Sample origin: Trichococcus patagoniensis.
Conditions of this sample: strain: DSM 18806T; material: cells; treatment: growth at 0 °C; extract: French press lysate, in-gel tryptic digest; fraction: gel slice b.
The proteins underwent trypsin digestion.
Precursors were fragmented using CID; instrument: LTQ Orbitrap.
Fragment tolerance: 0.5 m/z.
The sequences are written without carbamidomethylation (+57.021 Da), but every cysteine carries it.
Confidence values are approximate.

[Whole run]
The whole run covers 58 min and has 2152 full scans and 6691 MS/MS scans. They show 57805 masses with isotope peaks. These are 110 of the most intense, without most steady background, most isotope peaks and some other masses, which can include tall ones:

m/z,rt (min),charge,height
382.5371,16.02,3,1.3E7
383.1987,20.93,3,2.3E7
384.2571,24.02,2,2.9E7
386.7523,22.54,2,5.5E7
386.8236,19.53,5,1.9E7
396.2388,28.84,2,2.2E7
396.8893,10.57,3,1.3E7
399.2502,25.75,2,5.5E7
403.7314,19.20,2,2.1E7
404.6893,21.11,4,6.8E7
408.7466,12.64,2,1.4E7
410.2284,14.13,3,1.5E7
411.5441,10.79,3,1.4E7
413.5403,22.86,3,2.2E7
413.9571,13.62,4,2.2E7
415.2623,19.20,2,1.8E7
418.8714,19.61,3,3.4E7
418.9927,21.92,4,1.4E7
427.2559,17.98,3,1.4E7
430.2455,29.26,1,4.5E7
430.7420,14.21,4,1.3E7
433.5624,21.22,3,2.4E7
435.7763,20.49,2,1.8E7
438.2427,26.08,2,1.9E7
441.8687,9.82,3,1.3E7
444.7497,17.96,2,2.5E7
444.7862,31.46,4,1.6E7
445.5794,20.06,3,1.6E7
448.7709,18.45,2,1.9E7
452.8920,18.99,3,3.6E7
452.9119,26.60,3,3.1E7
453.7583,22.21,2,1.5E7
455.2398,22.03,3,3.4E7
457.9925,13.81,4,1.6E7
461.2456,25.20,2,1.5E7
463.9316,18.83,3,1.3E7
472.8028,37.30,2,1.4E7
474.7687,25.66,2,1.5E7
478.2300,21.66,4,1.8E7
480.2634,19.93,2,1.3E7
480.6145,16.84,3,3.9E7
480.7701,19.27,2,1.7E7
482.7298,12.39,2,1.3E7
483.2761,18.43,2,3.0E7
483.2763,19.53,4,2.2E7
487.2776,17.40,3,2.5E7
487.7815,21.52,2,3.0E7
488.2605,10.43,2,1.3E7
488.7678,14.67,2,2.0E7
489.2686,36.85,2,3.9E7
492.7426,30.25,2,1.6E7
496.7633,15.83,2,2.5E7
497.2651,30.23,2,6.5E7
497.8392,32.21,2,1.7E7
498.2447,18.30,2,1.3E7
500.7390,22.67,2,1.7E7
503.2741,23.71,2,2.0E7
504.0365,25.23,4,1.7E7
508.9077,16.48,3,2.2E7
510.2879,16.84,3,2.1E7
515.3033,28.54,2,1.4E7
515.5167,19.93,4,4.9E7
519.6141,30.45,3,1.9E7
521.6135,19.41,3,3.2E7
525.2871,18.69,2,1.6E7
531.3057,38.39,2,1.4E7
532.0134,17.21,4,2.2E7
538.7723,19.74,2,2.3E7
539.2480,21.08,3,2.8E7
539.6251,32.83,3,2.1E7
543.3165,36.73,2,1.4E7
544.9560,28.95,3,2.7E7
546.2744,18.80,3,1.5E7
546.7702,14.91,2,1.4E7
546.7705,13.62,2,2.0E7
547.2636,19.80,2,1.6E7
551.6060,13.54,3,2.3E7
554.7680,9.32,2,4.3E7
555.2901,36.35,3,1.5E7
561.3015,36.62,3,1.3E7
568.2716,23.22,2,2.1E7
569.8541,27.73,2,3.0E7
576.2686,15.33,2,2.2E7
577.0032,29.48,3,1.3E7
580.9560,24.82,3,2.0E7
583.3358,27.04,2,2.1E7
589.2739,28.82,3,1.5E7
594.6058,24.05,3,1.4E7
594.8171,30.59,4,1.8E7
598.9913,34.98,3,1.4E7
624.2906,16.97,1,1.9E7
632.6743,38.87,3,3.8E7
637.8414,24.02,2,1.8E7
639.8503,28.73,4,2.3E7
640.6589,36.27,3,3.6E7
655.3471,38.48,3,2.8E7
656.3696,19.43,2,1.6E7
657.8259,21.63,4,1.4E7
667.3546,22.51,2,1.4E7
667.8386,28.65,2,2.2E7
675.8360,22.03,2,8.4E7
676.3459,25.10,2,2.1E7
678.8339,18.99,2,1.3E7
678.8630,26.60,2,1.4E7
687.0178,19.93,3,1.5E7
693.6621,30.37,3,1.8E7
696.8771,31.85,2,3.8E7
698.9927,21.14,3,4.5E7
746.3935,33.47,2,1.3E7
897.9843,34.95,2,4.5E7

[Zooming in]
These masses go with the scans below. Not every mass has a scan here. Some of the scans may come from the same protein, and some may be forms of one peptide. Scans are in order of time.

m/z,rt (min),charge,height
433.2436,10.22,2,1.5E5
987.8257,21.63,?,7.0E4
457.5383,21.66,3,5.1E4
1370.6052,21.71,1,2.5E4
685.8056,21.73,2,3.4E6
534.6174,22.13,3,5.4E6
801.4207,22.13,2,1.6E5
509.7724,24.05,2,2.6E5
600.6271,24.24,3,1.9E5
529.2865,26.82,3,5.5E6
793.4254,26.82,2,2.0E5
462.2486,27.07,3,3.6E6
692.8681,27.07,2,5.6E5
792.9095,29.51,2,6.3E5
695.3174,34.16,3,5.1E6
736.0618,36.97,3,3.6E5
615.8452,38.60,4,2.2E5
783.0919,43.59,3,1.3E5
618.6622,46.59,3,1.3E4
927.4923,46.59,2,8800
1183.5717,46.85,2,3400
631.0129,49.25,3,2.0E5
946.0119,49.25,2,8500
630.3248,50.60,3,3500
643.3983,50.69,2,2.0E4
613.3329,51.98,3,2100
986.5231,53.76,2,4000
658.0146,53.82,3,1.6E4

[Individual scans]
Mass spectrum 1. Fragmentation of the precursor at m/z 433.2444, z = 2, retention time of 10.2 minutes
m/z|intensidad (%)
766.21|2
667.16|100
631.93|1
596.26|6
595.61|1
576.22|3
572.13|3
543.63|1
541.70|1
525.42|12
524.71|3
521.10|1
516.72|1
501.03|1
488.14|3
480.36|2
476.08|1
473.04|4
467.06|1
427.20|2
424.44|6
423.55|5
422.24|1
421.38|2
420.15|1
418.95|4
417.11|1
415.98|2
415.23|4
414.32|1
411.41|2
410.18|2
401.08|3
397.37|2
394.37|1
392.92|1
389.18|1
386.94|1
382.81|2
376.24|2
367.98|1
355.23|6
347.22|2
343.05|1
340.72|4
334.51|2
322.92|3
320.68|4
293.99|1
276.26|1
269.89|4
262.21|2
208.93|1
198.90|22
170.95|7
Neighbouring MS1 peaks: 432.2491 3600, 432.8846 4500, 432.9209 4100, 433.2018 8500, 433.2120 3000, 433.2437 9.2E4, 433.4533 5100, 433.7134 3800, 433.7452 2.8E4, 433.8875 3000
ID: VVAAYQSK [95%]
Protein: Transketolase (C8U37_12017, A0A2T5ID67)
Annotation: 667.16 -> y6; 198.90 -> b2; 525.42 -> y4; 170.95 -> a2; 596.26 -> y5; 269.89 -> b3; 322.92 -> b4-H2O

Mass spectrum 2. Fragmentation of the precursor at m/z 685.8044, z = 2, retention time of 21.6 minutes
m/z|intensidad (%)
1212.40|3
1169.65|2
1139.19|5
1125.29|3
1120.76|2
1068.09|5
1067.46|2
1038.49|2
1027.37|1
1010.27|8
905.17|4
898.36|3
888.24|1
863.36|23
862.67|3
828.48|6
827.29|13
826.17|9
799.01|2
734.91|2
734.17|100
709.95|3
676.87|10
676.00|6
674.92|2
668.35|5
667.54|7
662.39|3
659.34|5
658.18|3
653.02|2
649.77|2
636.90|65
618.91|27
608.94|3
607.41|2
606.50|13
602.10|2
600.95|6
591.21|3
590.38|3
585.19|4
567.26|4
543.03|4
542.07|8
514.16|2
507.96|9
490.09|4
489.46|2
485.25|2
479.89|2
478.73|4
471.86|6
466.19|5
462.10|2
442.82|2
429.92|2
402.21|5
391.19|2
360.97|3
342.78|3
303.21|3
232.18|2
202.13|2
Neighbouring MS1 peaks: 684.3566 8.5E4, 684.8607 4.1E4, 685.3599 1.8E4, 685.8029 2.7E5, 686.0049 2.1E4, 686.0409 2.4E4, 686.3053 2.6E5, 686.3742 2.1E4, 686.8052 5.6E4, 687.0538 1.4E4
ID: SASDFEPGNYAGR [99%]
Protein: Transketolase (C8U37_12017, A0A2T5ID67)
Annotation: 734.17 -> y7; 636.90 -> b6 or y6; 618.91 -> b6-H2O; 863.36 -> y8; 606.50 -> y11++; 676.87 -> p-H2O++; 507.96 -> b5; 1010.27 -> y9; 1139.19 -> b11; 1068.09 -> b10; 466.19 -> y4; 905.17 -> b9; 490.09 -> b5-H2O; 1125.29 -> y10; 1212.40 -> y11; 342.78 -> b4-H2O; 360.97 -> b4

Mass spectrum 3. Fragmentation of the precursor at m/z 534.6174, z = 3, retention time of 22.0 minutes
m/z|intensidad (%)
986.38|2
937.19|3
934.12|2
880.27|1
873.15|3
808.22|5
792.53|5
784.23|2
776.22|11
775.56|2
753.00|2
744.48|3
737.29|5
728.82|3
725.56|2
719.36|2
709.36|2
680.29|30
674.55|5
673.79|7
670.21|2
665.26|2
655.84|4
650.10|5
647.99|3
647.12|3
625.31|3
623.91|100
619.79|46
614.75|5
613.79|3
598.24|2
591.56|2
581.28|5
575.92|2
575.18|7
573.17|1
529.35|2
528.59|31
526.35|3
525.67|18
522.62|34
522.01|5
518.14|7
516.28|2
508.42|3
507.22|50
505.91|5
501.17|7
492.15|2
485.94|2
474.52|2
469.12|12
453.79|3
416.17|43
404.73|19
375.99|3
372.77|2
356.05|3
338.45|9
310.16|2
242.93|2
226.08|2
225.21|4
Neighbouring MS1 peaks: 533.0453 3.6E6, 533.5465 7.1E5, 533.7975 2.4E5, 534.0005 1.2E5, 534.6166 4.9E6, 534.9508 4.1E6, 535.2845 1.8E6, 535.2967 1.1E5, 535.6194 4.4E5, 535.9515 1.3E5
ID: QNLPVLEGTKEM[Oxidation]AR [99%]
Protein: Transketolase (C8U37_12017, A0A2T5ID67)
Annotation: 623.91 -> y11++; 416.17 -> y11+++; 528.59 -> p-H2O+++; 680.29 -> y12++; 404.73 -> y7++; 525.67 -> y9++; 469.12 -> y8++; 776.22 -> b7-H2O; 575.18 -> y10++; 808.22 -> y7; 737.29 -> y13++; 522.01 -> y4; 650.10 -> y5; 937.19 -> y8; 356.05 -> b3

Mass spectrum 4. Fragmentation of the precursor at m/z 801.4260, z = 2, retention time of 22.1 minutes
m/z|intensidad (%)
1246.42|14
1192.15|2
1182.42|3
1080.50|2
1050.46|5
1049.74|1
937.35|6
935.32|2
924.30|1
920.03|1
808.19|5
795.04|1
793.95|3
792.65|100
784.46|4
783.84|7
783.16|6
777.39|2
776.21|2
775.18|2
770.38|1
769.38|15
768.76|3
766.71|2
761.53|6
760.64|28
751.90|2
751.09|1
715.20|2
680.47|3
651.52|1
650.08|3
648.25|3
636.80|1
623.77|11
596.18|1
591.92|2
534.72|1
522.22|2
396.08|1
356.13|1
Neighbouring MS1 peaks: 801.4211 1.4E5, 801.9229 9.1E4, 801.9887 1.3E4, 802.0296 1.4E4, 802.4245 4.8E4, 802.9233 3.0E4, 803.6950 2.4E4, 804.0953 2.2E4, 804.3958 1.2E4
The same neutral mass as scan 3, at another charge and at about the same time. Recurring here: that scan's y5, y7, y8, y11++ and y12++.
ID: QNLPVLEGTKEM[Oxidation]AR [99%]
Protein: Transketolase (C8U37_12017, A0A2T5ID67)
Annotation: 792.65 -> p-H2O++; 1246.42 -> y11; 623.77 -> y11++; 937.35 -> y8; 808.19 -> y7; 1050.46 -> y9; 650.08 -> y5; 680.47 -> y12++; 648.25 -> b6-NH3

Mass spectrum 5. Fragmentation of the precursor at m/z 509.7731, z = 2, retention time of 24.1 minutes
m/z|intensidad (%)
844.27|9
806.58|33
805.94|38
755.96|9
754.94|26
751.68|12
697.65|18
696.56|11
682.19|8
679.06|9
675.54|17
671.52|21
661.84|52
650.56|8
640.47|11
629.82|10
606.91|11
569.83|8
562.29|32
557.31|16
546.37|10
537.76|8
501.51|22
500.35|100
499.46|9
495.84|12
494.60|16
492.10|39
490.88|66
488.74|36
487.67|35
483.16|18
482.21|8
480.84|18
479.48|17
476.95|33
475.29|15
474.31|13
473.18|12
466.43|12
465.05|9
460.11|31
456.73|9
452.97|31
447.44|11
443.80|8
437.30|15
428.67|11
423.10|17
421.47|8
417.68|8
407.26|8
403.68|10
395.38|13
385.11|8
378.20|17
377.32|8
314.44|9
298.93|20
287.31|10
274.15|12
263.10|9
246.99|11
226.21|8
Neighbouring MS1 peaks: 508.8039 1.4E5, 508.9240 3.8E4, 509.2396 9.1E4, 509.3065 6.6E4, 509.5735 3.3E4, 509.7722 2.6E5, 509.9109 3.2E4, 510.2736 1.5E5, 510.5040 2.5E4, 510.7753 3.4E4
ID: VLMLSDNAR [98%]
Protein: Fe-S cluster assembly protein SufD (C8U37_1127, A0A2T5IIV9)
Annotation: 500.35 -> p-H2O++; 806.58 -> y7; 562.29 -> y5; 675.54 -> y6; 475.29 -> y4

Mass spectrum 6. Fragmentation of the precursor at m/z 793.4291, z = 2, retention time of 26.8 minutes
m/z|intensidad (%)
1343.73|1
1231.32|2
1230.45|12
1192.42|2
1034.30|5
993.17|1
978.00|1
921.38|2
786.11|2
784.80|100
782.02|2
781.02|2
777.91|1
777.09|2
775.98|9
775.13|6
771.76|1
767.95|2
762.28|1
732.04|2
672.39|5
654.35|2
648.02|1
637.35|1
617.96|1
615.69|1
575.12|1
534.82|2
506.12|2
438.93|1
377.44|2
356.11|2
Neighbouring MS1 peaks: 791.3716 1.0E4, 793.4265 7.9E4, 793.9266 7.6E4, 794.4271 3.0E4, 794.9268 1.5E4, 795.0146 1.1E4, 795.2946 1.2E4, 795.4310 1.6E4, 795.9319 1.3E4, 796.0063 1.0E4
Against scan 4, the neutral mass is about 15.99 Da lighter. Shifted by that mass, divided by the ion's charge: scan 4's y9 to 1034.30, y11 to 1230.45, y12++ to 672.39.
ID: QNLPVLEGTKEMAR [90%]
Protein: Transketolase (C8U37_12017, A0A2T5ID67)
Annotation: 784.80 -> p-H2O++; 1230.45 -> y11; 775.13 -> y7-NH3; 1034.30 -> y9; 672.39 -> y12++; 1192.42 -> b11-NH3; 1231.32 -> y11 13C; 356.11 -> b3

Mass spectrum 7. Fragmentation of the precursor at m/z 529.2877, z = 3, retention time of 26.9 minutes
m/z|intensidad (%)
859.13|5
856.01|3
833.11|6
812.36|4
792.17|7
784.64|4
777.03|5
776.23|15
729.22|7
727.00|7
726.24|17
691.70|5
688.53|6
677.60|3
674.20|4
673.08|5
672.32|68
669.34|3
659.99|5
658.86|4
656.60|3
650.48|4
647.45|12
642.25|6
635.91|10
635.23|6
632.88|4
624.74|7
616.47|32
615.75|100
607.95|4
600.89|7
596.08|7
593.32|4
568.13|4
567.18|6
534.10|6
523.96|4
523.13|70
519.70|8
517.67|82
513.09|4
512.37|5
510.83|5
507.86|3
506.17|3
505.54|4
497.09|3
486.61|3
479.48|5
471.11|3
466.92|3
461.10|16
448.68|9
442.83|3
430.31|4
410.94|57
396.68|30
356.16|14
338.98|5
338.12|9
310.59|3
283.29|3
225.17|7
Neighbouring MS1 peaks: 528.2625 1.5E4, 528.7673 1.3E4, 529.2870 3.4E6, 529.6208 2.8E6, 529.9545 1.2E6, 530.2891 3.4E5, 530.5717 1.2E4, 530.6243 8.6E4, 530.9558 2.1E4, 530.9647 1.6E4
Compared with scan 3, the neutral mass is about 15.99 Da lighter. Recurring here: that scan's b3. Shifted by that mass, divided by the ion's charge: scan 3's y4 to 506.17, y7++ to 396.68, y8++ to 461.10, y9++ to 517.67, y11++ to 615.75.
ID: QNLPVLEGTKEMAR [99%]
Protein: Transketolase (C8U37_12017, A0A2T5ID67)
Annotation: 615.75 -> y11++; 517.67 -> y9++; 523.13 -> p-H2O+++; 672.32 -> y12++; 410.94 -> y11+++; 396.68 -> y7++; 461.10 -> y8++; 356.16 -> b3; 647.45 -> b6-H2O; 448.68 -> y12+++; 338.12 -> b3-H2O; 506.17 -> y4

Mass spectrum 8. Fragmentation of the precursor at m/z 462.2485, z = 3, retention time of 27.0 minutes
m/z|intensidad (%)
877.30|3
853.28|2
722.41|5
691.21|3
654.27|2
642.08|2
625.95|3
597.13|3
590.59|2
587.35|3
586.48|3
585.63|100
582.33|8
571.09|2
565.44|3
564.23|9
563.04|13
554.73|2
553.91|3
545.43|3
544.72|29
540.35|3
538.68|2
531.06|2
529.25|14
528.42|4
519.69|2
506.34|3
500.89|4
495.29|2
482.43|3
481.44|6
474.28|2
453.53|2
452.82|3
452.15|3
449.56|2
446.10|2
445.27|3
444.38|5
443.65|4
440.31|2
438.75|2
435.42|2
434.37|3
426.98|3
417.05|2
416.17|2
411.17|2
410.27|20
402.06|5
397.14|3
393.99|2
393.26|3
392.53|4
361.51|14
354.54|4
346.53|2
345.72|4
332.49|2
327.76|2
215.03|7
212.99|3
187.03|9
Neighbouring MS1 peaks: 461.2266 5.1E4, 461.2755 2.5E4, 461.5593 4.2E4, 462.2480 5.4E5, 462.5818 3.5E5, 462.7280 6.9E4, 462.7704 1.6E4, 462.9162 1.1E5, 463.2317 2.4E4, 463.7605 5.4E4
ID: TIIGFGAPDAGTHK [90%]
Protein: Transketolase (C8U37_12017, A0A2T5ID67)
Annotation: 585.63 -> y12++; 529.25 -> y11++; 187.03 -> a2; 215.03 -> b2; 853.28 -> y9

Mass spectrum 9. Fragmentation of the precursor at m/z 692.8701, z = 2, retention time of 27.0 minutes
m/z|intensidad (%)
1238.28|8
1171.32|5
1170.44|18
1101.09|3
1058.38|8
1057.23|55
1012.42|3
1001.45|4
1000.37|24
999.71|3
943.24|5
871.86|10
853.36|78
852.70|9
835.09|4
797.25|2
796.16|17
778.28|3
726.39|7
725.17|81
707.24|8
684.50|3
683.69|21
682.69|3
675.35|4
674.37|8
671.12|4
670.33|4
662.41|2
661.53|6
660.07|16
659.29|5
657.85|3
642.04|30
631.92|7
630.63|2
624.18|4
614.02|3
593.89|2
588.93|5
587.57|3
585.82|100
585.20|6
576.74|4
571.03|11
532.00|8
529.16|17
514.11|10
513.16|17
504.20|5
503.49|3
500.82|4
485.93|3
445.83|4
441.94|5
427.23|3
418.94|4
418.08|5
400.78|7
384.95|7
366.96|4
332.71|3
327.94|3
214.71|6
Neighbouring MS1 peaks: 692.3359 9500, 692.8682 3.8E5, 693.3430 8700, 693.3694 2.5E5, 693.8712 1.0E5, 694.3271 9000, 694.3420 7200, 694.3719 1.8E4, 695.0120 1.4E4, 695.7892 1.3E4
The same neutral mass as scan 8, in a different charge state and at about the same time. Recurring here: scan 8's y9, y11++ and y12++.
ID: TIIGFGAPDAGTHK [99%]
Protein: Transketolase (C8U37_12017, A0A2T5ID67)
Annotation: 585.82 -> y12++; 725.17 -> y7; 853.36 -> y9; 1057.23 -> y11; 642.04 -> b7-H2O or y13++; 1000.37 -> b11 or y10; 683.69 -> p-H2O++; 1170.44 -> y12; 513.16 -> y5; 796.16 -> y8; 529.16 -> y11++; 660.07 -> b7; 571.03 -> b6-H2O; 1058.38 -> y11 13C; 532.00 -> b5; 1238.28 -> b13; 707.24 -> y7-H2O; 504.20 -> a5; 441.94 -> y4; 943.24 -> b10; 1171.32 -> y12 13C; 835.09 -> y9-H2O; 778.28 -> y8-H2O; 327.94 -> b3; 797.25 -> y8 13C

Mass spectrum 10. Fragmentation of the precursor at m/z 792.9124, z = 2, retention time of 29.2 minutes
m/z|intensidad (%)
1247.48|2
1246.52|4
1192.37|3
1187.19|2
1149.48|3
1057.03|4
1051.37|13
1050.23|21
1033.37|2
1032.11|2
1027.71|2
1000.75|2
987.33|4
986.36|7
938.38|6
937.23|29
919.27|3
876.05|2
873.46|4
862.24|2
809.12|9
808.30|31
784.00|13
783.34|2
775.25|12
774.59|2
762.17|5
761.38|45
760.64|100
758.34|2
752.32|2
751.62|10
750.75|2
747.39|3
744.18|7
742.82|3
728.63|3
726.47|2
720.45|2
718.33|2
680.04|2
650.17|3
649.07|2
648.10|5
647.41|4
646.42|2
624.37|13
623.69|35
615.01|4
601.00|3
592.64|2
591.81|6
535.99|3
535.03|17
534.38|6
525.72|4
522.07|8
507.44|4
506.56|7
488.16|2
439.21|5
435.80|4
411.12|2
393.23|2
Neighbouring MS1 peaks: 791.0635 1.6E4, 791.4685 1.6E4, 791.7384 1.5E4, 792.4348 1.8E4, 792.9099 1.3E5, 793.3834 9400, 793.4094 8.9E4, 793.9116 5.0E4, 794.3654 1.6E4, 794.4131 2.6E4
Compared with scan 3, the neutral mass is about 17.02 Da lighter. Recurring here: scan 3's y4, y5, y7, y8, y9++ and y11++.
ID: [Gln->pyro-Glu]-QNLPVLEGTKEM[Oxidation]AR [99%]
Protein: Transketolase (C8U37_12017, A0A2T5ID67)
Annotation: 623.69 -> y11++; 808.30 -> y7; 937.23 -> y8; 1050.23 -> y9; 535.03 -> b5; 784.00 -> p-H2O++; 1051.37 -> y9 13C; 809.12 -> y7 13C; 522.07 -> y4; 938.38 -> y8 13C; 648.10 -> b6; 1246.52 -> y11; 525.72 -> y9++; 650.17 -> y5; 1192.37 -> b11; 1149.48 -> y10; 535.99 -> b5 13C; 919.27 -> y8-H2O; 1033.37 -> y9-NH3; 1247.48 -> y11 13C; 649.07 -> b6 13C

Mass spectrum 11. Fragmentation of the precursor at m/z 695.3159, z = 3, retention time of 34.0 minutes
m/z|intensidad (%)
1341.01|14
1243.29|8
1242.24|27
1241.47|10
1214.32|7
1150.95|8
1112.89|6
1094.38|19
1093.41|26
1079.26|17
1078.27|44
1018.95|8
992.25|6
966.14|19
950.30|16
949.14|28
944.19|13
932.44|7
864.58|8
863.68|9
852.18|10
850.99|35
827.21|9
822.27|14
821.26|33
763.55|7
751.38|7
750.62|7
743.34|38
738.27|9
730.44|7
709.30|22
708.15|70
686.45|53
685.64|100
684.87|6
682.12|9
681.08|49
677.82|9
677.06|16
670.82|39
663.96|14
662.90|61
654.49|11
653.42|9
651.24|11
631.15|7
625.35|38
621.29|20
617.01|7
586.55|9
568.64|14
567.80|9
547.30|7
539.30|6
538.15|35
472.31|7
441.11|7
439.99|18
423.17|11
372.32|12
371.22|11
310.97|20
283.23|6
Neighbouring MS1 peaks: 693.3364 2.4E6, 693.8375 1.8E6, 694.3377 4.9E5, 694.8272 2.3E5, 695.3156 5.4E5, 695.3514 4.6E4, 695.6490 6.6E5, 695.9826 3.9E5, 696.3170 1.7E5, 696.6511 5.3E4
ID: AAYGCPDEAFCVPAEVTAR [60%]
Protein: Transketolase (C8U37_12017, A0A2T5ID67), if the peptide is right
Annotation: 743.34 -> y7; 372.32 -> y7++

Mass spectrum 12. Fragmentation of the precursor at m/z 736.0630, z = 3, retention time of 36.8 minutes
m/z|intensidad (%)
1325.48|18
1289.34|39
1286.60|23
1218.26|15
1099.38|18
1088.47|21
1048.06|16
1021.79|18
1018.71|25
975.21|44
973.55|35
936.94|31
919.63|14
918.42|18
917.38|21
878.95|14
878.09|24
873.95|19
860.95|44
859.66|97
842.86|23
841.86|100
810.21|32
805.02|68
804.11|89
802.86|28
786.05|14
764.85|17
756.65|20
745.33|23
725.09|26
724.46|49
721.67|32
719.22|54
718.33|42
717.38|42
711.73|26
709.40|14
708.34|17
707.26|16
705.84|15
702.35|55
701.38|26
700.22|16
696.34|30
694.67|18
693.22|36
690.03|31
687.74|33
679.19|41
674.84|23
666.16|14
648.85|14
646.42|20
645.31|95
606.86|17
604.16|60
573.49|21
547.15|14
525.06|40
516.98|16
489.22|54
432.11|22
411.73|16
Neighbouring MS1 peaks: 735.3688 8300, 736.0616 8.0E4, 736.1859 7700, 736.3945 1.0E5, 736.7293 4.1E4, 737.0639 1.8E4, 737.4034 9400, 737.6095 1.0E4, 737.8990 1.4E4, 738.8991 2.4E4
ID: LGKLIGLYDSNDISLDGPTSK [99%]
Protein: Transketolase (C8U37_12017, A0A2T5ID67)
Annotation: 841.86 -> y16++; 859.66 -> b16++; 645.31 -> b12++; 804.11 -> y8; 604.16 -> y6; 702.35 -> b13++; 489.22 -> y5; 717.38 -> y7; 525.06 -> b5; 973.55 -> b9; 936.94 -> b18++; 1018.71 -> y19++; 745.33 -> b14++; 674.84 -> y13++; 432.11 -> y4; 917.38 -> y9; 756.65 -> y14++; 516.98 -> y10++; 700.22 -> y7-NH3

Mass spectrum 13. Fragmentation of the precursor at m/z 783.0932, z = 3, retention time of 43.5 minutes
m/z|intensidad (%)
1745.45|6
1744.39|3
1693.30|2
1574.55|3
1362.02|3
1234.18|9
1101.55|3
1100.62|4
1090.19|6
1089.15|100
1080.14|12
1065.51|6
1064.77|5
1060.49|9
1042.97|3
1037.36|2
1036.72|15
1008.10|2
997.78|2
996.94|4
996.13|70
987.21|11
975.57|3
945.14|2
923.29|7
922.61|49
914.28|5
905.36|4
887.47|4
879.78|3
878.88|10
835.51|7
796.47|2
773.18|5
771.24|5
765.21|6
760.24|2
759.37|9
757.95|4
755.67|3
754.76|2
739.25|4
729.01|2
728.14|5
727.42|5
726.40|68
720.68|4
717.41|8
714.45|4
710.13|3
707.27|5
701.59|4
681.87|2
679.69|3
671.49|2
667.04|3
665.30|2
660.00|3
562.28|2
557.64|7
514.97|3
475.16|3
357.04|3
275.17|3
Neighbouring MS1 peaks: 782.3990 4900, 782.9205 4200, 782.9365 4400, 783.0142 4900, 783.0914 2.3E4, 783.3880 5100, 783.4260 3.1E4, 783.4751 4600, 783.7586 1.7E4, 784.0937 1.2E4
ID: AVGEFSSDNVLDKVLGLKAEQK [99%]
Protein: V/A-type H+-transporting ATPase subunit I (C8U37_101249, A0A2T5IRF8)
Annotation: 1089.15 -> y20++; 996.13 -> y18++; 726.40 -> y20+++; 922.61 -> y17++; 1036.72 -> b20++; 1080.14 -> y20-H2O++; 987.21 -> y18-H2O++; 878.88 -> y16++; 759.37 -> y21+++; 1060.49 -> y19++; 835.51 -> y15++; 357.04 -> b4; 275.17 -> y2; 475.16 -> y4; 671.49 -> y12++; 681.87 -> b13++

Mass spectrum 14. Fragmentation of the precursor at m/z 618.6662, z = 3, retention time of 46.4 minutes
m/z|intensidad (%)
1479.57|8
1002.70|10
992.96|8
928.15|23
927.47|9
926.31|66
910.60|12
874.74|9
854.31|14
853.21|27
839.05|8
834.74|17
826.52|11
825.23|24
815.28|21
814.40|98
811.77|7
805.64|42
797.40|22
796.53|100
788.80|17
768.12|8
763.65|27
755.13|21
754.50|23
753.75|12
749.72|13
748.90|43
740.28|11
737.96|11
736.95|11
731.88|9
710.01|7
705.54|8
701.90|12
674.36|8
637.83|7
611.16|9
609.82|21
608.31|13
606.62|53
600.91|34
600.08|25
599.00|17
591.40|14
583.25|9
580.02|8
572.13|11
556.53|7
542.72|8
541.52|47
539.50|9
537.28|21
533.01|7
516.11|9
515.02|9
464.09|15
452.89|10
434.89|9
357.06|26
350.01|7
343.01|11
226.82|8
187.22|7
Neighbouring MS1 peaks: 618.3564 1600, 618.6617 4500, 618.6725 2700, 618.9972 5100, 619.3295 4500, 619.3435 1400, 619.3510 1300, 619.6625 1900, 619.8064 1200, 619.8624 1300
ID: LITPFENITAM[Oxidation]YSLPK [99%]
Protein: V/A-type H+-transporting ATPase subunit I (C8U37_101249, A0A2T5IRF8)
Annotation: 814.40 -> y14++; 926.31 -> y8; 541.52 -> b10-H2O++; 748.90 -> b13++; 805.64 -> b14++; 763.65 -> y13++; 357.06 -> y3; 825.23 -> y7; 464.09 -> y8++; 572.13 -> b5; 740.28 -> b13-H2O++; 927.47 -> y8 13C; 515.02 -> b9++; 705.54 -> b12++; 1479.57 -> b13-H2O

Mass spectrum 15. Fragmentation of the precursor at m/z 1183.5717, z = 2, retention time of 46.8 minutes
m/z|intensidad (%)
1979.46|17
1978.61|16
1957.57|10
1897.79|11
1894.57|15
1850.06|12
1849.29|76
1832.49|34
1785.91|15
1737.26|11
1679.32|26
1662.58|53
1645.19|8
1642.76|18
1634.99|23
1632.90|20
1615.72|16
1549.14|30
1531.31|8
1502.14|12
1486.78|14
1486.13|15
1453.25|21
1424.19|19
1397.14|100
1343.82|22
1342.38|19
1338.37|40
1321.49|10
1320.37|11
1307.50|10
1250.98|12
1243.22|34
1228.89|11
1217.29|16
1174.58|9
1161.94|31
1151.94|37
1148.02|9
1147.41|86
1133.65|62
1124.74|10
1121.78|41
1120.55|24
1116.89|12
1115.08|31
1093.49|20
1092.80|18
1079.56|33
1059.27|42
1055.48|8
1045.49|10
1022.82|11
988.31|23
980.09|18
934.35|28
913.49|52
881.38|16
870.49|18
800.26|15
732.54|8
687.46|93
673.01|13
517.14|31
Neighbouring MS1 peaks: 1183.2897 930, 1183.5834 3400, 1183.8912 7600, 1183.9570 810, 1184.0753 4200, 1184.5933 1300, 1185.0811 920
ID: M[Oxidation]FNETNQAADLSDILGIENVR [98%]
Protein: asparagine synthase (glutamine-hydrolyzing) (C8U37_106129, A0A2T5IMF6)
Annotation: 687.46 -> y6; 1662.58 -> b15-NH3; 913.49 -> y8; 1338.37 -> b12; 517.14 -> y4; 934.35 -> b8-H2O; 1343.82 -> y12; 1453.25 -> b13; 1979.46 -> b18 13C; 1978.61 -> b18; 881.38 -> b7; 800.26 -> y7; 1320.37 -> b12-H2O; 1174.58 -> p-H2O++

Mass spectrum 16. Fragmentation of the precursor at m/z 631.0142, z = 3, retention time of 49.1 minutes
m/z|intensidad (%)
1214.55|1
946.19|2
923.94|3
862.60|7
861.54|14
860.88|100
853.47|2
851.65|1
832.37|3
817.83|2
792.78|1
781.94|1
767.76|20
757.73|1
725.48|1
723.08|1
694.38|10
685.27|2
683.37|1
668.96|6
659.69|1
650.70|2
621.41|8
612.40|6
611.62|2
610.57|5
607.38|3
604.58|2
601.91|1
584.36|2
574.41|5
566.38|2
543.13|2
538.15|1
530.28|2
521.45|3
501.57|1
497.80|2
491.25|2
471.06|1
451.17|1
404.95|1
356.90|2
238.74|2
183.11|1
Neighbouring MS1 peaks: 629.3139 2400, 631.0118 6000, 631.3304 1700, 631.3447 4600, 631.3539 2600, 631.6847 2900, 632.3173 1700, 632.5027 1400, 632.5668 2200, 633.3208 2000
Compared with scan 13, the neutral mass is about 456.24 Da lighter. Shifted by that mass, divided by the ion's charge: scan 13's y16++ to 650.70 (y12++ here), y17++ to 694.38 (y13++ here), y18++ to 767.76 (y14++ here), y19++ to 832.37 (y15++ here), y20++ to 860.88 (y16++ here).
ID: AVGEFSSDNVLDKVLGLK [90%]
Protein: V/A-type H+-transporting ATPase subunit I (C8U37_101249, A0A2T5IRF8)
Annotation: 860.88 -> y16++; 767.76 -> y14++; 694.38 -> y13++; 574.41 -> y16+++; 832.37 -> y15++; 650.70 -> y12++

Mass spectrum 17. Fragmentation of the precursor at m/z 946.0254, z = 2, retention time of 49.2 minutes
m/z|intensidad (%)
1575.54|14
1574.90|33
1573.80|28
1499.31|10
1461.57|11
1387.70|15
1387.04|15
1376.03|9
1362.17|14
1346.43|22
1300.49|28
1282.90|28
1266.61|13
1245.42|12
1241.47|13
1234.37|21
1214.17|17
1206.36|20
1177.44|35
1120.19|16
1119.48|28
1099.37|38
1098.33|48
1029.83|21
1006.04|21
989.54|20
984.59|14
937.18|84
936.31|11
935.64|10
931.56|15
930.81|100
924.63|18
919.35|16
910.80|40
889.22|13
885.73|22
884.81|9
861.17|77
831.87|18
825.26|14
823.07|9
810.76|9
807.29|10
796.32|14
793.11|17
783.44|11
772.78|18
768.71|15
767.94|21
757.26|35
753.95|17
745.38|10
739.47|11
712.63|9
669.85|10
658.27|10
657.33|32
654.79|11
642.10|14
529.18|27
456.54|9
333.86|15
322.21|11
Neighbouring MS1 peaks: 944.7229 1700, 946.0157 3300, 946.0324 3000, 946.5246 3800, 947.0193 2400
ID: AVGEFSSDNVLDKVLGLK [99%]
Protein: V/A-type H+-transporting ATPase subunit I (C8U37_101249, A0A2T5IRF8)
Annotation: 937.18 -> p-H2O++; 861.17 -> y16++; 1098.33 -> y10; 910.80 -> y17++; 1099.37 -> y10 13C; 1574.90 -> b15; 657.33 -> y6; 1119.48 -> b11; 1300.49 -> y12; 529.18 -> y5; 767.94 -> y14++; 1234.37 -> b12; 793.11 -> b8; 1387.70 -> y13; 984.59 -> y9; 889.22 -> b9-H2O; 1461.57 -> b14; 658.27 -> y6 13C

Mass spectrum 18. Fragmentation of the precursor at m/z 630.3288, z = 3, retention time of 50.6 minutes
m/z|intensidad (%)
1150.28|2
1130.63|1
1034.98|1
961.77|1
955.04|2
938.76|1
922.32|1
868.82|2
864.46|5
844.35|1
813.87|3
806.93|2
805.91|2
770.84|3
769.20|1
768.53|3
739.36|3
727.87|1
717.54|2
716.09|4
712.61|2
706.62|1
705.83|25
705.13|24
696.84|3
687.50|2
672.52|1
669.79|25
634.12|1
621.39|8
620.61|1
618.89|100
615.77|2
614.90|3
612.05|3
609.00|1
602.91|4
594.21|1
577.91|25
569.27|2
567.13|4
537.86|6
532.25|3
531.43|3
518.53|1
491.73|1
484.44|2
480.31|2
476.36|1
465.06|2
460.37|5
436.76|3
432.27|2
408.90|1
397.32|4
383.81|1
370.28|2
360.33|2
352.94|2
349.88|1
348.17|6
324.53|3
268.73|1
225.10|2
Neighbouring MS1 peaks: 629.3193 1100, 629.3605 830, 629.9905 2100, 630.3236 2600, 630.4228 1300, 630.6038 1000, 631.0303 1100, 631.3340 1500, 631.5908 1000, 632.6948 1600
ID: EFAMAAIMNGIVLHGGTR via the M+1 peak [90%]
Protein: Transketolase (C8U37_12017, A0A2T5ID67)
Annotation: 669.79 -> y13++; 577.91 -> y11++; 705.83 -> y14++; 621.39 -> b6; 348.17 -> b3; 770.84 -> y15++; 739.36 -> y7; 370.28 -> y7++

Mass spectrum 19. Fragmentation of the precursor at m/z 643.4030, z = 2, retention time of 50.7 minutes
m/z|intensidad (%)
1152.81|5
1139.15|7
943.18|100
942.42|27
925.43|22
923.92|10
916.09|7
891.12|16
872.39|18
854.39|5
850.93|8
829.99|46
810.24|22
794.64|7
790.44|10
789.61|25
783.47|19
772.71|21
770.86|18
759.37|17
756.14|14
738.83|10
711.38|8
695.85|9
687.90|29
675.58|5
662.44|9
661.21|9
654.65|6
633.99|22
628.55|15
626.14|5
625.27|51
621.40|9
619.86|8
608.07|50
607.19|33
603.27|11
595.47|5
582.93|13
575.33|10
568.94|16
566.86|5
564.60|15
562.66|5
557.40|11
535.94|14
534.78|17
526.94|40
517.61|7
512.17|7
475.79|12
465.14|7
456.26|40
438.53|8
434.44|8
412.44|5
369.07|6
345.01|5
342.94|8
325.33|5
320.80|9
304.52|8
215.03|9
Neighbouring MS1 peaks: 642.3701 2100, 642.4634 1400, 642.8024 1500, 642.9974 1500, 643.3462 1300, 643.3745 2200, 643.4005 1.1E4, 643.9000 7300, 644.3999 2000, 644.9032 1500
ID: GFLGTVIAAIPVK [90%]
Protein: Fe-S cluster assembly protein SufD (C8U37_1127, A0A2T5IIV9)
Annotation: 943.18 -> b10; 829.99 -> b9; 456.26 -> y9++ or y4; 526.94 -> y5; 810.24 -> y8; 633.99 -> p-H2O++; 475.79 -> b5 or y10-H2O++; 711.38 -> y7; 342.94 -> y3

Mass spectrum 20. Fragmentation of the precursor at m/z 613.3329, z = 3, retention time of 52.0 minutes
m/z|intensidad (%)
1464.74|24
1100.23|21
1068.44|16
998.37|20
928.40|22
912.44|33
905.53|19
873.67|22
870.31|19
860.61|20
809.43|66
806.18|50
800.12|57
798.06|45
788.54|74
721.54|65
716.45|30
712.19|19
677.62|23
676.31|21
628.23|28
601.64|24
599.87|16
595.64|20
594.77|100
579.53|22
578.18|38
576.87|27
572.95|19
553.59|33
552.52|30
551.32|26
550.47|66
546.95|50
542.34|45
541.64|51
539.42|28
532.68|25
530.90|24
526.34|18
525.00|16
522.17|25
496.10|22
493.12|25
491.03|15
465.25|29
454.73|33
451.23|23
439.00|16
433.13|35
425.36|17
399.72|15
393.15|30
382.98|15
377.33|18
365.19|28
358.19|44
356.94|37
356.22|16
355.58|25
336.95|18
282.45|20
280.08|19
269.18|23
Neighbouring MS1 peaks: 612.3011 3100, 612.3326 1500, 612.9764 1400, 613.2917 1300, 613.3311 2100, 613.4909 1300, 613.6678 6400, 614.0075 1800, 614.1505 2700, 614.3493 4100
Relative to scan 14, the neutral mass is about 16.00 Da lighter. Shifted by that mass, divided by the ion's charge: that scan's b14++ to 798.06, y7 to 809.43, y14++ to 806.18.
ID: LITPFENITAMYSLPK [90%]
Protein: V/A-type H+-transporting ATPase subunit I (C8U37_101249, A0A2T5IRF8)
Annotation: 809.43 -> y7; 806.18 -> y14++; 798.06 -> b14++; 465.25 -> b8++; 928.40 -> b8; 425.36 -> b4

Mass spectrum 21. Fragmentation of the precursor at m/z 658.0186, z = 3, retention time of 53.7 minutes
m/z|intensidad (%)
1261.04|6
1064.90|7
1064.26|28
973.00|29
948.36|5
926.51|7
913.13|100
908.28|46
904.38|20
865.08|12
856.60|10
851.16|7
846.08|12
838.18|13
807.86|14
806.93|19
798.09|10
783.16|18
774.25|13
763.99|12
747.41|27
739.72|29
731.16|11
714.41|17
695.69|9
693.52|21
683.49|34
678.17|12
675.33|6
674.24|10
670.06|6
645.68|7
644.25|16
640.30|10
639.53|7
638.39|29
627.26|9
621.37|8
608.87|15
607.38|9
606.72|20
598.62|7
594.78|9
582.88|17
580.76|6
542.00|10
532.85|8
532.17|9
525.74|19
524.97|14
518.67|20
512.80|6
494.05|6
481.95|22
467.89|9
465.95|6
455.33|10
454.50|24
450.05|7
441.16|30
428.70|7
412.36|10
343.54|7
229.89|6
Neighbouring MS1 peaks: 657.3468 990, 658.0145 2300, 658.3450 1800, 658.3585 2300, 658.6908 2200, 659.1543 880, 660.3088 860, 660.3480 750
ID: KTESYLENVTEALSFLK [99%]
Protein: V/A-type H+-transporting ATPase subunit I (C8U37_101249, A0A2T5IRF8)
Annotation: 913.13 -> b16++; 908.28 -> y8; 683.49 -> b12++; 739.72 -> b13++; 1064.26 -> b9; 454.50 -> y8++; 904.38 -> b16-H2O++; 783.16 -> b14++; 774.25 -> b14-H2O++; 678.17 -> y6; 763.99 -> y13++; 856.60 -> b15++; 607.38 -> y5; 532.85 -> b9++; 851.16 -> b7; 229.89 -> b2; 494.05 -> y4; 948.36 -> b8-NH3

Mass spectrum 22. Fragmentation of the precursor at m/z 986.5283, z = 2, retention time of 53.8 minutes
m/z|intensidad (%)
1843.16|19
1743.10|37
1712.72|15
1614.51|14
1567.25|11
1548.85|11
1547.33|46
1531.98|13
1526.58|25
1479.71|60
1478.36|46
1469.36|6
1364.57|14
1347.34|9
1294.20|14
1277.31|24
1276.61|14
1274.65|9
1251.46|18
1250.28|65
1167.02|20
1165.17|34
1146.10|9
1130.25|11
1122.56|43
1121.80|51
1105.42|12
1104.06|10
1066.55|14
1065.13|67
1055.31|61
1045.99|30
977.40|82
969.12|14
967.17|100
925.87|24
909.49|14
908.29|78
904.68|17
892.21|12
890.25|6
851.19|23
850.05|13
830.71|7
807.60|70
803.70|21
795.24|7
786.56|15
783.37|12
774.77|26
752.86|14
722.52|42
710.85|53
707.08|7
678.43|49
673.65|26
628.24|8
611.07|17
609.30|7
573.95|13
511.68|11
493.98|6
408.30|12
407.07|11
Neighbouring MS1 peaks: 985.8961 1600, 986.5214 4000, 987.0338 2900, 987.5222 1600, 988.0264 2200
The same neutral mass as scan 21, at another charge and at about the same time. Shared peaks include that scan's b7, b14++, y4, y6 and y8.
ID: KTESYLENVTEALSFLK [99%]
Protein: V/A-type H+-transporting ATPase subunit I (C8U37_101249, A0A2T5IRF8)
Annotation: 977.40 -> p-H2O++; 908.29 -> y8; 807.60 -> y14++ or y7; 1250.28 -> y11; 678.43 -> y6; 1478.36 -> b13; 1165.17 -> b10; 1526.58 -> y13; 1277.31 -> b11-NH3; 851.19 -> b7; 1251.46 -> y11 13C; 1712.72 -> b15; 1294.20 -> b11; 783.37 -> b14++; 407.07 -> y3; 1347.34 -> b12-H2O; 609.30 -> b5; 493.98 -> y4; 890.25 -> y8-H2O

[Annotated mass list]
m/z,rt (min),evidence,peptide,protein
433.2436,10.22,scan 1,VVAAYQSK,Transketolase (A0A2T5ID67)
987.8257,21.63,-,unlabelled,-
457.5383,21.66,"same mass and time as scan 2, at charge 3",SASDFEPGNYAGR,Transketolase (A0A2T5ID67)
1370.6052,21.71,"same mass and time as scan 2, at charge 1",SASDFEPGNYAGR,Transketolase (A0A2T5ID67)
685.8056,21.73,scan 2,SASDFEPGNYAGR,Transketolase (A0A2T5ID67)
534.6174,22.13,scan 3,QNLPVLEGTKEM[Oxidation]AR,Transketolase (A0A2T5ID67)
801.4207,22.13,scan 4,QNLPVLEGTKEM[Oxidation]AR,Transketolase (A0A2T5ID67)
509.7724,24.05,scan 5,VLMLSDNAR,Fe-S cluster assembly protein SufD (A0A2T5IIV9)
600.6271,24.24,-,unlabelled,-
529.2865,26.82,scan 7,QNLPVLEGTKEMAR,Transketolase (A0A2T5ID67)
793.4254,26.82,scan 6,QNLPVLEGTKEMAR,Transketolase (A0A2T5ID67)
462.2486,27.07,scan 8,TIIGFGAPDAGTHK,Transketolase (A0A2T5ID67)
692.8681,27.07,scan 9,TIIGFGAPDAGTHK,Transketolase (A0A2T5ID67)
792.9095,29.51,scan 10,[Gln->pyro-Glu]-QNLPVLEGTKEM[Oxidation]AR,Transketolase (A0A2T5ID67)
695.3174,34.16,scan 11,AAYGCPDEAFCVPAEVTAR (uncertain),"Transketolase (A0A2T5ID67), if the peptide is right"
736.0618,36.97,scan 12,LGKLIGLYDSNDISLDGPTSK,Transketolase (A0A2T5ID67)
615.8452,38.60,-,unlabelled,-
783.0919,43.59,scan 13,AVGEFSSDNVLDKVLGLKAEQK,V/A-type H+-transporting ATPase subunit I (A0A2T5IRF8)
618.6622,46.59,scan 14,LITPFENITAM[Oxidation]YSLPK,V/A-type H+-transporting ATPase subunit I (A0A2T5IRF8)
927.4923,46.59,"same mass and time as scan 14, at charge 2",LITPFENITAM[Oxidation]YSLPK,V/A-type H+-transporting ATPase subunit I (A0A2T5IRF8)
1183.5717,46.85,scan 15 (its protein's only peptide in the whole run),M[Oxidation]FNETNQAADLSDILGIENVR,asparagine synthase (glutamine-hydrolyzing) (A0A2T5IMF6) (rests on one peptide)
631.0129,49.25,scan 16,AVGEFSSDNVLDKVLGLK,V/A-type H+-transporting ATPase subunit I (A0A2T5IRF8)
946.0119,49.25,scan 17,AVGEFSSDNVLDKVLGLK,V/A-type H+-transporting ATPase subunit I (A0A2T5IRF8)
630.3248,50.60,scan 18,EFAMAAIMNGIVLHGGTR via the M+1 peak,Transketolase (A0A2T5ID67)
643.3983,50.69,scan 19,GFLGTVIAAIPVK,Fe-S cluster assembly protein SufD (A0A2T5IIV9)
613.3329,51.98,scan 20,LITPFENITAMYSLPK,V/A-type H+-transporting ATPase subunit I (A0A2T5IRF8)
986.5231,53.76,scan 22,KTESYLENVTEALSFLK,V/A-type H+-transporting ATPase subunit I (A0A2T5IRF8)
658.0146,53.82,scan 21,KTESYLENVTEALSFLK,V/A-type H+-transporting ATPase subunit I (A0A2T5IRF8)

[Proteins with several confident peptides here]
- Scans 1, 2, 3, 4, 6, 7, 8, 9, 10, 12 and 18: 6 peptides of Transketolase (C8U37_12017, A0A2T5ID67). These scans cover residues 177-197, 247-260, 391-403, 411-428, 521-534 and 657-664 of its 667 residues. Scan 11 may belong here too.
- Scans 5 and 19: 2 peptides of Fe-S cluster assembly protein SufD (C8U37_1127, A0A2T5IIV9). These scans cover residues 343-351 and 401-413 of its 430 residues.
- Scans 13, 14, 16, 17, 20, 21 and 22: 4 peptides of V/A-type H+-transporting ATPase subunit I (C8U37_101249, A0A2T5IRF8). These scans cover residues 60-76, 103-124 and 343-358 of its 654 residues.